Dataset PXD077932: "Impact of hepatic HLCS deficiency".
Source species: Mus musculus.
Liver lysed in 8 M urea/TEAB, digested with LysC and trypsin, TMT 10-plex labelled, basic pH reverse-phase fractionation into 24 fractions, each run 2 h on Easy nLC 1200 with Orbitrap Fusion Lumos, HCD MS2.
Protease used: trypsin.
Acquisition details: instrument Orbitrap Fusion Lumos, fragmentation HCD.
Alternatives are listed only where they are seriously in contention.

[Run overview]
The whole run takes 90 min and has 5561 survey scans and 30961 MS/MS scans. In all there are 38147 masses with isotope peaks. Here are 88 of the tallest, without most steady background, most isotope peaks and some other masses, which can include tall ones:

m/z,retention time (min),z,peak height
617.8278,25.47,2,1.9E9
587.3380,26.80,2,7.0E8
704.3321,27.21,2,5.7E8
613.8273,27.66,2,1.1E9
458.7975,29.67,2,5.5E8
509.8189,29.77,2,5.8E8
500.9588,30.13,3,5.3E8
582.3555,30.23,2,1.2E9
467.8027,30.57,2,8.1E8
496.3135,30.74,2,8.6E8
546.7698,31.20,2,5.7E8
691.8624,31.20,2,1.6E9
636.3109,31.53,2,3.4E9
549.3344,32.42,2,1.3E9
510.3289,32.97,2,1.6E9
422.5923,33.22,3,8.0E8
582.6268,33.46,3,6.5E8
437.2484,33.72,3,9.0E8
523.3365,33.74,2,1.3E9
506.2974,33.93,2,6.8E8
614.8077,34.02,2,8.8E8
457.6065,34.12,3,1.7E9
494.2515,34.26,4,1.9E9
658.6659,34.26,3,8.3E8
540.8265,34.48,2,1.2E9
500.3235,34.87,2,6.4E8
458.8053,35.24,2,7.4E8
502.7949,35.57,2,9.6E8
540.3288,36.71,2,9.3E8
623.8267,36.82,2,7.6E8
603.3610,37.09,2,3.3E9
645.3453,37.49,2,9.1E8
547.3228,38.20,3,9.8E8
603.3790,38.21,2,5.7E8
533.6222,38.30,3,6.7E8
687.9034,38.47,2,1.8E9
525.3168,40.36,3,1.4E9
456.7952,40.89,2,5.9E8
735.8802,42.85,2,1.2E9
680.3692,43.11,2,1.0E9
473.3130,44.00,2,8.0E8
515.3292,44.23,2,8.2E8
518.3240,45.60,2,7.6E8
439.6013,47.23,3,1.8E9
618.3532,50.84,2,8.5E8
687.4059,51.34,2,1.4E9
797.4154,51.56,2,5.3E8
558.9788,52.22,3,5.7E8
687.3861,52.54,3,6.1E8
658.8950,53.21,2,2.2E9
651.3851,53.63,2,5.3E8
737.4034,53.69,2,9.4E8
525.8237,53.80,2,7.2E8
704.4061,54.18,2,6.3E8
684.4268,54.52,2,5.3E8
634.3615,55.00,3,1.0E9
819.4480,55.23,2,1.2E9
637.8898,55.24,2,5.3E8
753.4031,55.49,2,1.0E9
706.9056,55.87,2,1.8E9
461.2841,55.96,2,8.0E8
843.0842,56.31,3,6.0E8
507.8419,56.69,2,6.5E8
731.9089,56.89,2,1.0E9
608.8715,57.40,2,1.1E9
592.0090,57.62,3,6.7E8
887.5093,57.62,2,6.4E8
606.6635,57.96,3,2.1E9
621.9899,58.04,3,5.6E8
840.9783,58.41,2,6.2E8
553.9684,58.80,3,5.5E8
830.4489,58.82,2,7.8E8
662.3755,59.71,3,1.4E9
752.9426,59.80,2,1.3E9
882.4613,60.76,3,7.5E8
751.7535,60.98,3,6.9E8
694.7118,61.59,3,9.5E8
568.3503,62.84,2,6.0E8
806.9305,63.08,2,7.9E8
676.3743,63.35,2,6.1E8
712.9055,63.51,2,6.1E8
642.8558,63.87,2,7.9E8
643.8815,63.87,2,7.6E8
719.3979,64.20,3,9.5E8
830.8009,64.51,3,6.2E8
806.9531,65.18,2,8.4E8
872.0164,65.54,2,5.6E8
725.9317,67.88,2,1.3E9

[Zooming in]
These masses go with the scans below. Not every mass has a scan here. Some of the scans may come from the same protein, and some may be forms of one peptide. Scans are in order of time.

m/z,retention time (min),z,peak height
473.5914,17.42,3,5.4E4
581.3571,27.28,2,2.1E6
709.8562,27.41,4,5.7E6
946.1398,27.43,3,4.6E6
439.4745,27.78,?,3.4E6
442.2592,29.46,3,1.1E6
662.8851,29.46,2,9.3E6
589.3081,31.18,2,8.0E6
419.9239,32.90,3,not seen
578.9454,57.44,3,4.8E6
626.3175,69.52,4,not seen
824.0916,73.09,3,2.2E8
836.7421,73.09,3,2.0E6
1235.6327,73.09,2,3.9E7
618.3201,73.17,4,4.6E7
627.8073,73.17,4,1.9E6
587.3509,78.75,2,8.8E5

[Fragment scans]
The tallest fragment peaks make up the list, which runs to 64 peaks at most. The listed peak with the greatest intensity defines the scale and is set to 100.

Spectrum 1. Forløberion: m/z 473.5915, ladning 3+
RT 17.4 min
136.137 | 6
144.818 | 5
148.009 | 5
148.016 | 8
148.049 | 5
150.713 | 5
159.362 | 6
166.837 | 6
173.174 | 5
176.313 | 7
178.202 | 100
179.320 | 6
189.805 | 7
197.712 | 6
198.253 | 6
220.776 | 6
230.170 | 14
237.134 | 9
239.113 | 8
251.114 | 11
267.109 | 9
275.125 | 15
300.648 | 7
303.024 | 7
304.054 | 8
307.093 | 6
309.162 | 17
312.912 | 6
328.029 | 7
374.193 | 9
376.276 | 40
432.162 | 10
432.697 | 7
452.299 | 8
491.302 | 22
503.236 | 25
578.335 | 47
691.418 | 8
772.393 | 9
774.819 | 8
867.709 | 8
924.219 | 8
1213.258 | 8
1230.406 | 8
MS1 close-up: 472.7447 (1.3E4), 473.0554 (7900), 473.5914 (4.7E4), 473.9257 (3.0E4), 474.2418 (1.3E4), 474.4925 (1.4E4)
Ions assigned: {"376.276": "y1+ +K(tmt)", "491.302": "y2+ +D", "578.335": "y3+ +S", "691.418": "y4+ +L", "237.134": "b2+ +VH", "374.193": "b3+ +H", "503.236": "b4+ +E", "300.648": "b5++ +P", "230.170": "cleaved tag"}
First choice: VHHEPQLSDK(tmt) - high
Source protein: Calumenin (Calu, O35887)

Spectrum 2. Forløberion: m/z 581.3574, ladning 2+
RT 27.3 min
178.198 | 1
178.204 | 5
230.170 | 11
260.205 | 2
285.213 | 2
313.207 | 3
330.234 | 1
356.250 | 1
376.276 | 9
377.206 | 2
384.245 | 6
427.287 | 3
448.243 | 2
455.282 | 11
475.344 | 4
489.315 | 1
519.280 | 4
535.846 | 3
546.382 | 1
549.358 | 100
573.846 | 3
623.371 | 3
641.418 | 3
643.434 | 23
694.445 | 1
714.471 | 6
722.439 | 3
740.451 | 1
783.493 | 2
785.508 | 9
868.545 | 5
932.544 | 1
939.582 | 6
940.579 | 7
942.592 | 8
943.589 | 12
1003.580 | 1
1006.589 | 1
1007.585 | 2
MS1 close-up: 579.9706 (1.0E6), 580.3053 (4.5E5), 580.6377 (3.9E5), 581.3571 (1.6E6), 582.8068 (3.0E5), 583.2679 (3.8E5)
Ions assigned: {"376.276": "y1+ +K(tmt)", "475.344": "y2+ +V", "546.382": "y3+ +A", "643.434": "y4+ +P", "714.471": "y5+ +A", "785.508": "y6+ +A", "377.206": "b1+ +(tmt)-M(ox)", "448.243": "b2+ +A", "519.280": "b3+ +A", "384.245": "b2-CH4SO+", "455.282": "b3-CH4SO+", "623.371": "b5-CH4SO+", "722.439": "b6-CH4SO+", "549.358": "precursor-CH4SO++", "230.170": "cleaved tag"}
First choice: (tmt)-M(ox)AAPAVK(tmt) - high
Source protein: Kinesin family member 13B (Kif13b, A0A286YCV9)

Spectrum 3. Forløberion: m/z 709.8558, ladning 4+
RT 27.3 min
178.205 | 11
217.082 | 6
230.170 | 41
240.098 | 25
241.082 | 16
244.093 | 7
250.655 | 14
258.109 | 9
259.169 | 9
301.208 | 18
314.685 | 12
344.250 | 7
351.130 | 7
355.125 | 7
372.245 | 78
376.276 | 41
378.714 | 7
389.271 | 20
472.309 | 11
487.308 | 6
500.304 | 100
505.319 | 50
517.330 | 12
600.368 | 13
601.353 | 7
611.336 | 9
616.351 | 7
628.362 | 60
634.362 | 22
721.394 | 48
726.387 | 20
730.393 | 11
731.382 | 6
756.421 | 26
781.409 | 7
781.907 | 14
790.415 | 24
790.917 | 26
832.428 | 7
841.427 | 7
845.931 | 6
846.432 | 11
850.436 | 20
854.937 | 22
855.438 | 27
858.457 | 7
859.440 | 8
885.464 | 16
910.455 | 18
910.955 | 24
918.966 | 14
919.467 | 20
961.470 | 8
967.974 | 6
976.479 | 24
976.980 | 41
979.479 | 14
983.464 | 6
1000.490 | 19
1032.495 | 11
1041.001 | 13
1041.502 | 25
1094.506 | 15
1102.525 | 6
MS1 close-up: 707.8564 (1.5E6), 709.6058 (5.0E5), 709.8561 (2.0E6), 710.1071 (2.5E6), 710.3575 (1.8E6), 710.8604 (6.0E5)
Ions assigned: {"376.276": "y1+ +K(tmt)", "505.319": "y2+ +E", "634.362": "y3+ +E", "721.394": "y4+ +S", "850.436": "y5+ +E", "979.479": "y6+ +E", "1094.506": "y7+ +D", "726.387": "y8++ +K(tmt)", "790.415": "y9++ +Q", "854.937": "y10++ +E", "918.966": "y11++ +Q", "976.479": "y12++ +D", "1041.001": "y13++ +E", "301.208": "b1+ +(tmt)-A", "372.245": "b2+ +A", "500.304": "b3+ +Q", "628.362": "b4+ +Q", "756.421": "b5+ +Q", "885.464": "b6+ +E", "1000.490": "b7+ +D", "487.308": "y2-H2O+", "616.351": "y3-H2O+", "832.428": "y5-H2O+", "961.470": "y6-H2O+", "781.409": "y9-H2O++", "781.907": "y9-NH3++", "845.931": "y10-H2O++", "910.455": "y11-NH3++", "967.974": "y12-NH3++", "1032.495": "y13-NH3++", "611.336": "b4-NH3+", "983.464": "b7-NH3+", "344.250": "a2+", "472.309": "a3+", "600.368": "a4+", "217.082": "ES internal", "240.098": "QE-H2O internal", "244.093": "DQ internal", "258.109": "QE internal", "601.353": "QK(tmt)D internal", "730.393": "EQK(tmt)D internal", "731.382": "K(tmt)DEE internal", "230.170": "cleaved tag", "790.917": "y9++ isotope", "846.432": "y10-H2O++ isotope", "855.438": "y10++ isotope", "910.955": "y11-NH3++ isotope", "919.467": "y11++ isotope", "976.980": "y12++ isotope", "1041.502": "y13++ isotope"}
First choice: (tmt)-AAQQQEDQEQK(tmt)DEESEEK(tmt) - high
Source protein: Immunoglobulin-binding protein 1 (Igbp1, Q61249)

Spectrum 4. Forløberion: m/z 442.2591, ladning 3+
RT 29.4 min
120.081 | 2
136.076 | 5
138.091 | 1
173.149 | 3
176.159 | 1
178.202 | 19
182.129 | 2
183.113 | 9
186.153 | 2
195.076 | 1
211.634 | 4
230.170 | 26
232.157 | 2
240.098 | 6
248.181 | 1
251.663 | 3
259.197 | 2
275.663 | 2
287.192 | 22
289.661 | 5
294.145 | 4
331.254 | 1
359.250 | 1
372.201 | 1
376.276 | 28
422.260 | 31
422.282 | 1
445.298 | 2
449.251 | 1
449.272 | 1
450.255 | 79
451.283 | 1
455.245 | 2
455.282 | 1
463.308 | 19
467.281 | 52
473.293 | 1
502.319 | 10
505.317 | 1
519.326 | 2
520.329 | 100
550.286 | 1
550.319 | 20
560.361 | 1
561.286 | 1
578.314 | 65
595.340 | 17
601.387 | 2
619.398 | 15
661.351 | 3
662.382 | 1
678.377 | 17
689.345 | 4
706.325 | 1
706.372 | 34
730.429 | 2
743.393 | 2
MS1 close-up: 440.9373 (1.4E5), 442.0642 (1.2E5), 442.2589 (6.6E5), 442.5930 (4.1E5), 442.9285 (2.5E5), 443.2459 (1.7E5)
Ions assigned: {"376.276": "y1+ +K(tmt)", "463.308": "y2+ +S", "232.157": "y2++", "520.329": "y3+ +G", "619.398": "y4+ +V", "287.192": "b1+ +(tmt)-G", "450.255": "b2+ +Y", "578.314": "b3+ +Q", "706.372": "b4+ +Q", "359.250": "y1-NH3+", "445.298": "y2-H2O+", "502.319": "y3-H2O+", "251.663": "y3-H2O++", "601.387": "y4-H2O+", "730.429": "y5-NH3+", "561.286": "b3-NH3+", "689.345": "b4-NH3+", "259.197": "a1+", "422.260": "a2+", "550.319": "a3+", "678.377": "a4+", "136.076": "Imm-Y", "230.170": "cleaved tag"}
First choice: (tmt)-GYQQVGSK(tmt) - high
Source protein: Protein disulfide isomerase Creld1 (Creld1, Q91XD7)

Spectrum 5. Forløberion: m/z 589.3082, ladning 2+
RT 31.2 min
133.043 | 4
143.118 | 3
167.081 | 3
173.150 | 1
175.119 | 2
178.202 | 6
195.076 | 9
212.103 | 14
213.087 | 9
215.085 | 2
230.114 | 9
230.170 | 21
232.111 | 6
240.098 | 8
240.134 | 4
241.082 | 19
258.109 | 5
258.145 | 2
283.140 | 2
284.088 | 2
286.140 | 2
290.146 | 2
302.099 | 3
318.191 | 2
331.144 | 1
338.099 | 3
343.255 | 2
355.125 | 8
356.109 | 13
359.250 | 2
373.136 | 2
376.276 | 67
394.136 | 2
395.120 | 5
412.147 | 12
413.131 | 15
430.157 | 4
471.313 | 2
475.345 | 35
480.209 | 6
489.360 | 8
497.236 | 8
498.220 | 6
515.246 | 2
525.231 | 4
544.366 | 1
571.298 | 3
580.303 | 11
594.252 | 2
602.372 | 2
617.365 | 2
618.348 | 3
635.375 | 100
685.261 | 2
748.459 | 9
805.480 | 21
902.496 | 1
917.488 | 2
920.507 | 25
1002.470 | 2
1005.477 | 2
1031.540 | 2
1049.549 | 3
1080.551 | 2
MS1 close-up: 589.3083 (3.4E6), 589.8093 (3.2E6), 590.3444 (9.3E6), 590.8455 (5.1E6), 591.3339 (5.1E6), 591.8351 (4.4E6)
Ions assigned: {"376.276": "y1+ +K(tmt)", "475.345": "y2+ +V", "635.375": "y3+ +C(cam)", "748.459": "y4+ +I", "805.480": "y5+ +G", "920.507": "y6+ +D", "1049.549": "y7+ +E", "258.109": "b2+ +QE", "373.136": "b3+ +D", "430.157": "b4+ +G", "359.250": "y1-NH3+", "617.365": "y3-H2O+", "618.348": "y3-NH3+", "902.496": "y6-H2O+", "1031.540": "y7-H2O+", "240.098": "b2-H2O+", "241.082": "b2-NH3+", "355.125": "b3-H2O+", "356.109": "b3-NH3+", "412.147": "b4-H2O+", "413.131": "b4-NH3+", "525.231": "b5-H2O+", "685.261": "b6-H2O+", "230.114": "a2+", "580.303": "precursor-H2O++", "284.088": "EDG-H2O internal", "286.140": "DGI internal", "302.099": "EDG internal", "331.144": "GIC(cam) internal", "133.043": "Imm-C(cam)", "230.170": "cleaved tag"}
First choice: QEDGIC(cam)VK(tmt) - high
Source protein: Protein disulfide isomerase Creld1 (Creld1, Q91XD7)

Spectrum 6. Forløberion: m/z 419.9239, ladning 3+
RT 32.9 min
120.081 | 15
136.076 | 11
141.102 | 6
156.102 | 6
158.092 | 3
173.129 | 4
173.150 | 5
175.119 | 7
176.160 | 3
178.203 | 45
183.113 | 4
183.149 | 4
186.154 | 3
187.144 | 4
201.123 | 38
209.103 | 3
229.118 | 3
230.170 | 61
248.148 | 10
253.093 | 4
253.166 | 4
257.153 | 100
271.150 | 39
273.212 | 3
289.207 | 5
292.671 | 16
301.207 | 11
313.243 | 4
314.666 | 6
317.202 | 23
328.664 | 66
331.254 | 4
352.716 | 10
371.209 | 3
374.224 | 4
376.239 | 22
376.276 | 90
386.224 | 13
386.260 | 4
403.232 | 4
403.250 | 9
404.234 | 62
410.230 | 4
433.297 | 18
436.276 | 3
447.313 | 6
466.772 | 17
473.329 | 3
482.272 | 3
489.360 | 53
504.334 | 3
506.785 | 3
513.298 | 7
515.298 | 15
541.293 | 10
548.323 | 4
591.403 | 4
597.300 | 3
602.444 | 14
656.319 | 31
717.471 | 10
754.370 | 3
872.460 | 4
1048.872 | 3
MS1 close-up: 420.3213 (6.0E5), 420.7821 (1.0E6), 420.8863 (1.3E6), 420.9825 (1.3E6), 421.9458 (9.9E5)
Ions assigned: {"376.276": "y1+ +K(tmt)", "489.360": "y2+ +L", "602.444": "y3+ +L", "717.471": "y4+ +D", "317.202": "b1+ +(tmt)-S", "404.234": "b2+ +S", "541.293": "b3+ +H", "271.150": "b3++", "656.319": "b4+ +D", "328.664": "b4++", "386.224": "b2-H2O+", "289.207": "a1+", "376.239": "a2+", "513.298": "a3+", "201.123": "DL-CO internal", "229.118": "DL internal", "253.093": "HD internal", "230.170": "cleaved tag"}
First choice: (tmt)-SSHDLLK(tmt) - high
Source protein: Spliceosome-associated protein CWC27 homolog (Cwc27, Q3TKY6)

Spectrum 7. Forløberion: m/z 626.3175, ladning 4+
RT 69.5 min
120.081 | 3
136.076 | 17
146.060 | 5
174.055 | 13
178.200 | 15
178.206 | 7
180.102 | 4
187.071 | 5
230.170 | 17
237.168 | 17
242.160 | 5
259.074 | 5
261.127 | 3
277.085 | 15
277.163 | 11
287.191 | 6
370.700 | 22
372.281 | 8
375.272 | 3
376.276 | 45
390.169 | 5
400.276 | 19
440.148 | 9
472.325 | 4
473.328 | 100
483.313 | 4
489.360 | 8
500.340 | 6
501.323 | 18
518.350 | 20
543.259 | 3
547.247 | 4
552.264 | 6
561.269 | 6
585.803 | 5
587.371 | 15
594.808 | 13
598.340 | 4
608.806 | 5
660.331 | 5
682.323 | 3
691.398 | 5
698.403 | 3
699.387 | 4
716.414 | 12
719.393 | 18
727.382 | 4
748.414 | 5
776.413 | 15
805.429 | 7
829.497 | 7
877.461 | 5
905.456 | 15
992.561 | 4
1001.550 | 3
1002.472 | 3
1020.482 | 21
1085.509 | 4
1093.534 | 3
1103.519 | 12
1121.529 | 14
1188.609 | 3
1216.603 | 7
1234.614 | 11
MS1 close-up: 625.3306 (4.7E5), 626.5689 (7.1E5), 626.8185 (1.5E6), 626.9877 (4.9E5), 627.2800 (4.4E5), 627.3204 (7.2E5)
Ions assigned: {"376.276": "y1+ +K(tmt)", "473.328": "y2+ +P", "237.168": "y2++", "587.371": "y3+ +N", "716.414": "y4+ +E", "829.497": "y5+ +L", "992.561": "y6+ +Y", "287.191": "b1+ +(tmt)-G", "400.276": "b2+ +I", "501.323": "b3+ +T", "719.393": "b4+ +W(diox)", "776.413": "b5+ +G", "905.456": "b6+ +E", "1020.482": "b7+ +D", "1121.529": "b8+ +T", "1234.614": "b9+ +L", "698.403": "y4-H2O+", "699.387": "y4-NH3+", "483.313": "b3-H2O+", "1002.472": "b7-H2O+", "1103.519": "b8-H2O+", "1216.603": "b9-H2O+", "372.281": "a2+", "691.398": "a4+", "748.414": "a5+", "877.461": "a6+", "1093.534": "a8+", "187.071": "GE internal", "259.074": "M(ox)E-H2O internal", "261.127": "LM(ox) internal", "277.085": "M(ox)E internal", "390.169": "LM(ox)E internal", "440.148": "M(ox)EY internal", "136.076": "Imm-Y", "230.170": "cleaved tag"}
First choice: (tmt)-GITW(diox)GEDTLM(ox)EYLENPK(tmt) - fairly high
Source protein: Cytochrome c, somatic (Cycs, P62897)

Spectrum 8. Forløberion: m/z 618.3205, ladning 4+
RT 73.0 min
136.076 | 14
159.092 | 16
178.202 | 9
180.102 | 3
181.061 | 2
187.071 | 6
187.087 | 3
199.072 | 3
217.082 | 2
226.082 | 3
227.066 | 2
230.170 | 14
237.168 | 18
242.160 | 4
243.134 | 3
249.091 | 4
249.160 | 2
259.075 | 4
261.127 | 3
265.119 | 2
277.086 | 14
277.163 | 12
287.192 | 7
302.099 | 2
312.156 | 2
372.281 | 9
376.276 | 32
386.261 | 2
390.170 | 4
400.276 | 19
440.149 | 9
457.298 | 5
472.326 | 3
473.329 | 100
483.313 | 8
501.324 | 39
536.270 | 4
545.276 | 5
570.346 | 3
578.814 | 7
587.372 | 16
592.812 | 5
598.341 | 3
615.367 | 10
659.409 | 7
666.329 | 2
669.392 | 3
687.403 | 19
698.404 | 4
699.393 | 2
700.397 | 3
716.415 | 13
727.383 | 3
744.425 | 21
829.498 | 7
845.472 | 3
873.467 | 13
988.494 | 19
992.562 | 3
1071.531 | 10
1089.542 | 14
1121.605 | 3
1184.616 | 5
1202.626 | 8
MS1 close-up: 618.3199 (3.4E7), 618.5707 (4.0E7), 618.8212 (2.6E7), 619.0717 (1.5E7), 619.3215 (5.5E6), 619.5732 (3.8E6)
Relative to scan 7, this peptide measures about 31.99 Da lighter. Recurring here: scan 7's b3+, y1+, y2+, y2++, y3+, y4+, y5+ and y6+. Shifted by that mass: scan 7's b4+ to 687.403, b5+ to 744.425, b6+ to 873.467, b7+ to 988.494, b8+ to 1089.542.
Ions assigned: {"376.276": "y1+ +K(tmt)", "473.329": "y2+ +P", "237.168": "y2++", "587.372": "y3+ +N", "716.415": "y4+ +E", "829.498": "y5+ +L", "992.562": "y6+ +Y", "1121.605": "y7+ +E", "287.192": "b1+ +(tmt)-G", "400.276": "b2+ +I", "501.324": "b3+ +T", "687.403": "b4+ +W", "744.425": "b5+ +G", "873.467": "b6+ +E", "988.494": "b7+ +D", "1089.542": "b8+ +T", "1202.626": "b9+ +L", "570.346": "y3-NH3+", "698.404": "y4-H2O+", "699.393": "y4-NH3+", "483.313": "b3-H2O+", "669.392": "b4-H2O+", "1071.531": "b8-H2O+", "1184.616": "b9-H2O+", "372.281": "a2+", "659.409": "a4+", "845.472": "a6+", "187.071": "GE internal", "199.072": "DT-H2O internal", "217.082": "DT internal", "243.134": "LE internal", "249.091": "M(ox)E-CO internal", "259.075": "M(ox)E-H2O internal", "261.127": "LM(ox) internal", "277.086": "M(ox)E internal", "302.099": "GED internal", "390.170": "LM(ox)E internal", "440.149": "M(ox)EY internal", "136.076": "Imm-Y", "159.092": "Imm-W", "230.170": "cleaved tag"}
First choice: (tmt)-GITWGEDTLM(ox)EYLENPK(tmt) - high
Source protein: Cytochrome c, somatic (Cycs, P62897)

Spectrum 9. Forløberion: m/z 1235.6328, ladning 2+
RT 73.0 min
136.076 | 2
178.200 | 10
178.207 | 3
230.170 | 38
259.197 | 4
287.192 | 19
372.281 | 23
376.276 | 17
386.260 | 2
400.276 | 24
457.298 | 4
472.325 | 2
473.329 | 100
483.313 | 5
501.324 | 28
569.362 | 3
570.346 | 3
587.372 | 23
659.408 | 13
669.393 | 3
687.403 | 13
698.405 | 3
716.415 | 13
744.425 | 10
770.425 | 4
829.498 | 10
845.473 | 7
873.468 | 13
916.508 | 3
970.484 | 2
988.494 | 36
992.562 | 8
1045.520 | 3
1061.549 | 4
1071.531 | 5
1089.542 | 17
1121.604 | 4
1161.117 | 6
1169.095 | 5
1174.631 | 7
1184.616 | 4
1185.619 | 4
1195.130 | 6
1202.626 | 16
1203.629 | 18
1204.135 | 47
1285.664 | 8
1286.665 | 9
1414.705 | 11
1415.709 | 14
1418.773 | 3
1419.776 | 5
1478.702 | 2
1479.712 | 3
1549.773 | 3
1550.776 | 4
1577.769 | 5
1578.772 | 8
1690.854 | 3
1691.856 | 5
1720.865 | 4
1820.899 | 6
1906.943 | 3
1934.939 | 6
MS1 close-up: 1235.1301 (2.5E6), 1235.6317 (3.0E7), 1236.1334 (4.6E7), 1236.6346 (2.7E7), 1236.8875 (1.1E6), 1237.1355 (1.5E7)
The same neutral mass as scan 8, at another charge and at about the same time. Recurring here: scan 8's b9+, y1+, y2+, y3+, y4+, y5+, y6+ and y7+.
Ions assigned: {"376.276": "y1+ +K(tmt)", "473.329": "y2+ +P", "587.372": "y3+ +N", "716.415": "y4+ +E", "829.498": "y5+ +L", "992.562": "y6+ +Y", "1121.604": "y7+ +E", "287.192": "b1+ +(tmt)-G", "400.276": "b2+ +I", "501.324": "b3+ +T", "687.403": "b4+ +W", "744.425": "b5+ +G", "873.468": "b6+ +E", "988.494": "b7+ +D", "1089.542": "b8+ +T", "1202.626": "b9+ +L", "1478.702": "b11+ +M(ox)E", "569.362": "y3-H2O+", "570.346": "y3-NH3+", "698.405": "y4-H2O+", "1418.773": "y10-CH4SO+", "483.313": "b3-H2O+", "669.393": "b4-H2O+", "970.484": "b7-H2O+", "1071.531": "b8-H2O+", "1184.616": "b9-H2O+", "1285.664": "b10-CH4SO+", "1414.705": "b11-CH4SO+", "1577.769": "b12-CH4SO+", "1690.854": "b13-CH4SO+", "259.197": "a1+", "372.281": "a2+", "659.408": "a4+", "845.473": "a6+", "1061.549": "a8+", "1174.631": "a9+", "1203.629": "precursor-CH4SO++", "136.076": "Imm-Y", "230.170": "cleaved tag", "1185.619": "b9-H2O+ isotope", "1204.135": "precursor-CH4SO++ isotope", "1286.665": "b10-CH4SO+ isotope", "1415.709": "b11-CH4SO+ isotope", "1419.776": "y10-CH4SO+ isotope", "1479.712": "b11+ isotope", "1578.772": "b12-CH4SO+ isotope", "1691.856": "b13-CH4SO+ isotope"}
First choice: (tmt)-GITWGEDTLM(ox)EYLENPK(tmt) - high
Source protein: Cytochrome c, somatic (Cycs, P62897)

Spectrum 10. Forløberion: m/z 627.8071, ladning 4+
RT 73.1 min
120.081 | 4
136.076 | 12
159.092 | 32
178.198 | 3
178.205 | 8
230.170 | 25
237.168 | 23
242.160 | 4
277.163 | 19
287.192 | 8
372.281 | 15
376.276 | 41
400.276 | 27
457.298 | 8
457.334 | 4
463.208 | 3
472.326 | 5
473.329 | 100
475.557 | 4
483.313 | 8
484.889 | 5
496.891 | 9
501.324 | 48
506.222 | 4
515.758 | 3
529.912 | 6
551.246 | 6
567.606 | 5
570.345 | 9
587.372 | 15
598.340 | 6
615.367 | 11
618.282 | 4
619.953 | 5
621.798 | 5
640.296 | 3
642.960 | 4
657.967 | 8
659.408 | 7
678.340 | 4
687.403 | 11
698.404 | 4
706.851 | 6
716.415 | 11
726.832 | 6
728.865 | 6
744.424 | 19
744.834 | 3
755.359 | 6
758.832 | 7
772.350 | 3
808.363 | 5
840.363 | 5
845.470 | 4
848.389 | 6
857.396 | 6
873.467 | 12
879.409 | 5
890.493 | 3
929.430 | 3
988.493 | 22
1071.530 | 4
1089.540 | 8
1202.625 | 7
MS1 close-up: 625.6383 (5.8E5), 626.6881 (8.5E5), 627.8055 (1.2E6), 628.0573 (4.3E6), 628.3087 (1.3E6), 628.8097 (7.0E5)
Relative to scan 8, this peptide measures about 37.95 Da heavier. The peaks in common include that scan's b7+, b8+, b9+, y1+, y2+, y2++, y3+ and y4+.
Ions assigned: {"376.276": "y1+ +K(tmt)", "473.329": "y2+ +P", "237.168": "y2++", "587.372": "y3+ +N", "716.415": "y4+ +E", "287.192": "b1+ +(tmt)-G", "400.276": "b2+ +I", "501.324": "b3+ +T", "687.403": "b4+ +W", "744.424": "b5+ +G", "873.467": "b6+ +E", "988.493": "b7+ +D", "1089.540": "b8+ +T", "1202.625": "b9+ +L", "570.345": "y3-NH3+", "698.404": "y4-H2O+", "483.313": "b3-H2O+", "1071.530": "b8-H2O+", "372.281": "a2+", "659.408": "a4+", "845.470": "a6+", "136.076": "Imm-Y", "159.092": "Imm-W", "230.170": "cleaved tag"}
First choice: (tmt)-GITWGEDTLM(ox)EYLENPK(tmt) with a calcium ion in place of two protons (+37.947 Da) (unlocalised) - fairly high
Source protein: Cytochrome c, somatic (Cycs, P62897)

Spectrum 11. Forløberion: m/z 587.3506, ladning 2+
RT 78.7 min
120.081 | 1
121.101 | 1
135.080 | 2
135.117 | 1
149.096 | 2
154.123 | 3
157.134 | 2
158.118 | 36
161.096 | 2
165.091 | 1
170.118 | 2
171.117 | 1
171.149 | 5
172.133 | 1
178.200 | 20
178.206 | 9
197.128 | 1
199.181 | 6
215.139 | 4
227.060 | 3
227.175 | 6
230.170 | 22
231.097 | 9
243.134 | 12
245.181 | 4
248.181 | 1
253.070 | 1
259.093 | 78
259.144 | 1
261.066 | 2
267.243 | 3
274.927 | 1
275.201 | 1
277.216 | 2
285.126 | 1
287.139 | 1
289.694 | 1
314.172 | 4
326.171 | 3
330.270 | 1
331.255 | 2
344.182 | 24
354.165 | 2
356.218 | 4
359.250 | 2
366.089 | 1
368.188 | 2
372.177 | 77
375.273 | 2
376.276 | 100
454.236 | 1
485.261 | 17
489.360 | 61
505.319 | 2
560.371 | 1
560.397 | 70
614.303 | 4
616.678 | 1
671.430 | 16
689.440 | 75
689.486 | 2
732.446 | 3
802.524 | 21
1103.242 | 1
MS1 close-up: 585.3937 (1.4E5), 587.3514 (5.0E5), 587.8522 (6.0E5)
Ions assigned: {"376.276": "y1+ +K(tmt)", "505.319": "y2+ +E", "689.440": "y4+ +LA", "802.524": "y5+ +L", "243.134": "b2+ +IE", "372.177": "b3+ +E", "485.261": "b4+ +L", "359.250": "y1-NH3+", "671.430": "y4-H2O+", "354.165": "b3-H2O+", "215.139": "a2+", "344.182": "a3+", "199.181": "LL-CO internal", "227.175": "LL internal", "231.097": "EE-CO internal", "259.093": "EE internal", "314.172": "LAE internal", "356.218": "ELL internal", "230.170": "cleaved tag"}
First choice: IEELLAEK(tmt) - fairly high
Source protein: NEDD8-activating enzyme E1 catalytic subunit (Uba3, Q8C878)

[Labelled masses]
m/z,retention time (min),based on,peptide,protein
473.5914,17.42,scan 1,VHHEPQLSDK(tmt),Calu
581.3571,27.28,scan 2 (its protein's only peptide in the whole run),(tmt)-M(ox)AAPAVK(tmt),Kif13b (rests on one peptide)
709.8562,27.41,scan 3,(tmt)-AAQQQEDQEQK(tmt)DEESEEK(tmt),Igbp1
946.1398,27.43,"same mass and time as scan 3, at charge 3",(tmt)-AAQQQEDQEQK(tmt)DEESEEK(tmt),Igbp1
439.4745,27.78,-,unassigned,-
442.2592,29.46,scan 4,(tmt)-GYQQVGSK(tmt),Creld1
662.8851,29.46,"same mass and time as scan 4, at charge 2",(tmt)-GYQQVGSK(tmt),Creld1
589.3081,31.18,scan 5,QEDGIC(cam)VK(tmt),Creld1
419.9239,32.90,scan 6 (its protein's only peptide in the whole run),(tmt)-SSHDLLK(tmt),Cwc27 (rests on one peptide)
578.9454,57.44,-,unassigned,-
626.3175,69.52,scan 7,(tmt)-GITW(diox)GEDTLM(ox)EYLENPK(tmt),Cycs
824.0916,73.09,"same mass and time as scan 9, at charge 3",(tmt)-GITWGEDTLM(ox)EYLENPK(tmt),Cycs
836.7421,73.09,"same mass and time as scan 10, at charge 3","(tmt)-GITWGEDTLM(ox)EYLENPK(tmt) plus a calcium ion in place of two protons (+37.947 Da), site not determined",Cycs
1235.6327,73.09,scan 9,(tmt)-GITWGEDTLM(ox)EYLENPK(tmt),Cycs
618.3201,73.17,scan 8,(tmt)-GITWGEDTLM(ox)EYLENPK(tmt),Cycs
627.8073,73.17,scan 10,"(tmt)-GITWGEDTLM(ox)EYLENPK(tmt) and a calcium ion in place of two protons (+37.947 Da), position not fixed by the fragments",Cycs
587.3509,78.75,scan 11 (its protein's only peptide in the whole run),IEELLAEK(tmt),Uba3 (rests on one peptide)

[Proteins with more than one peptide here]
- Scans 4 and 5: 2 peptides of Protein disulfide isomerase Creld1 (Creld1, Q91XD7). These scans cover residues 295-302 and 338-345 of its 420 residues.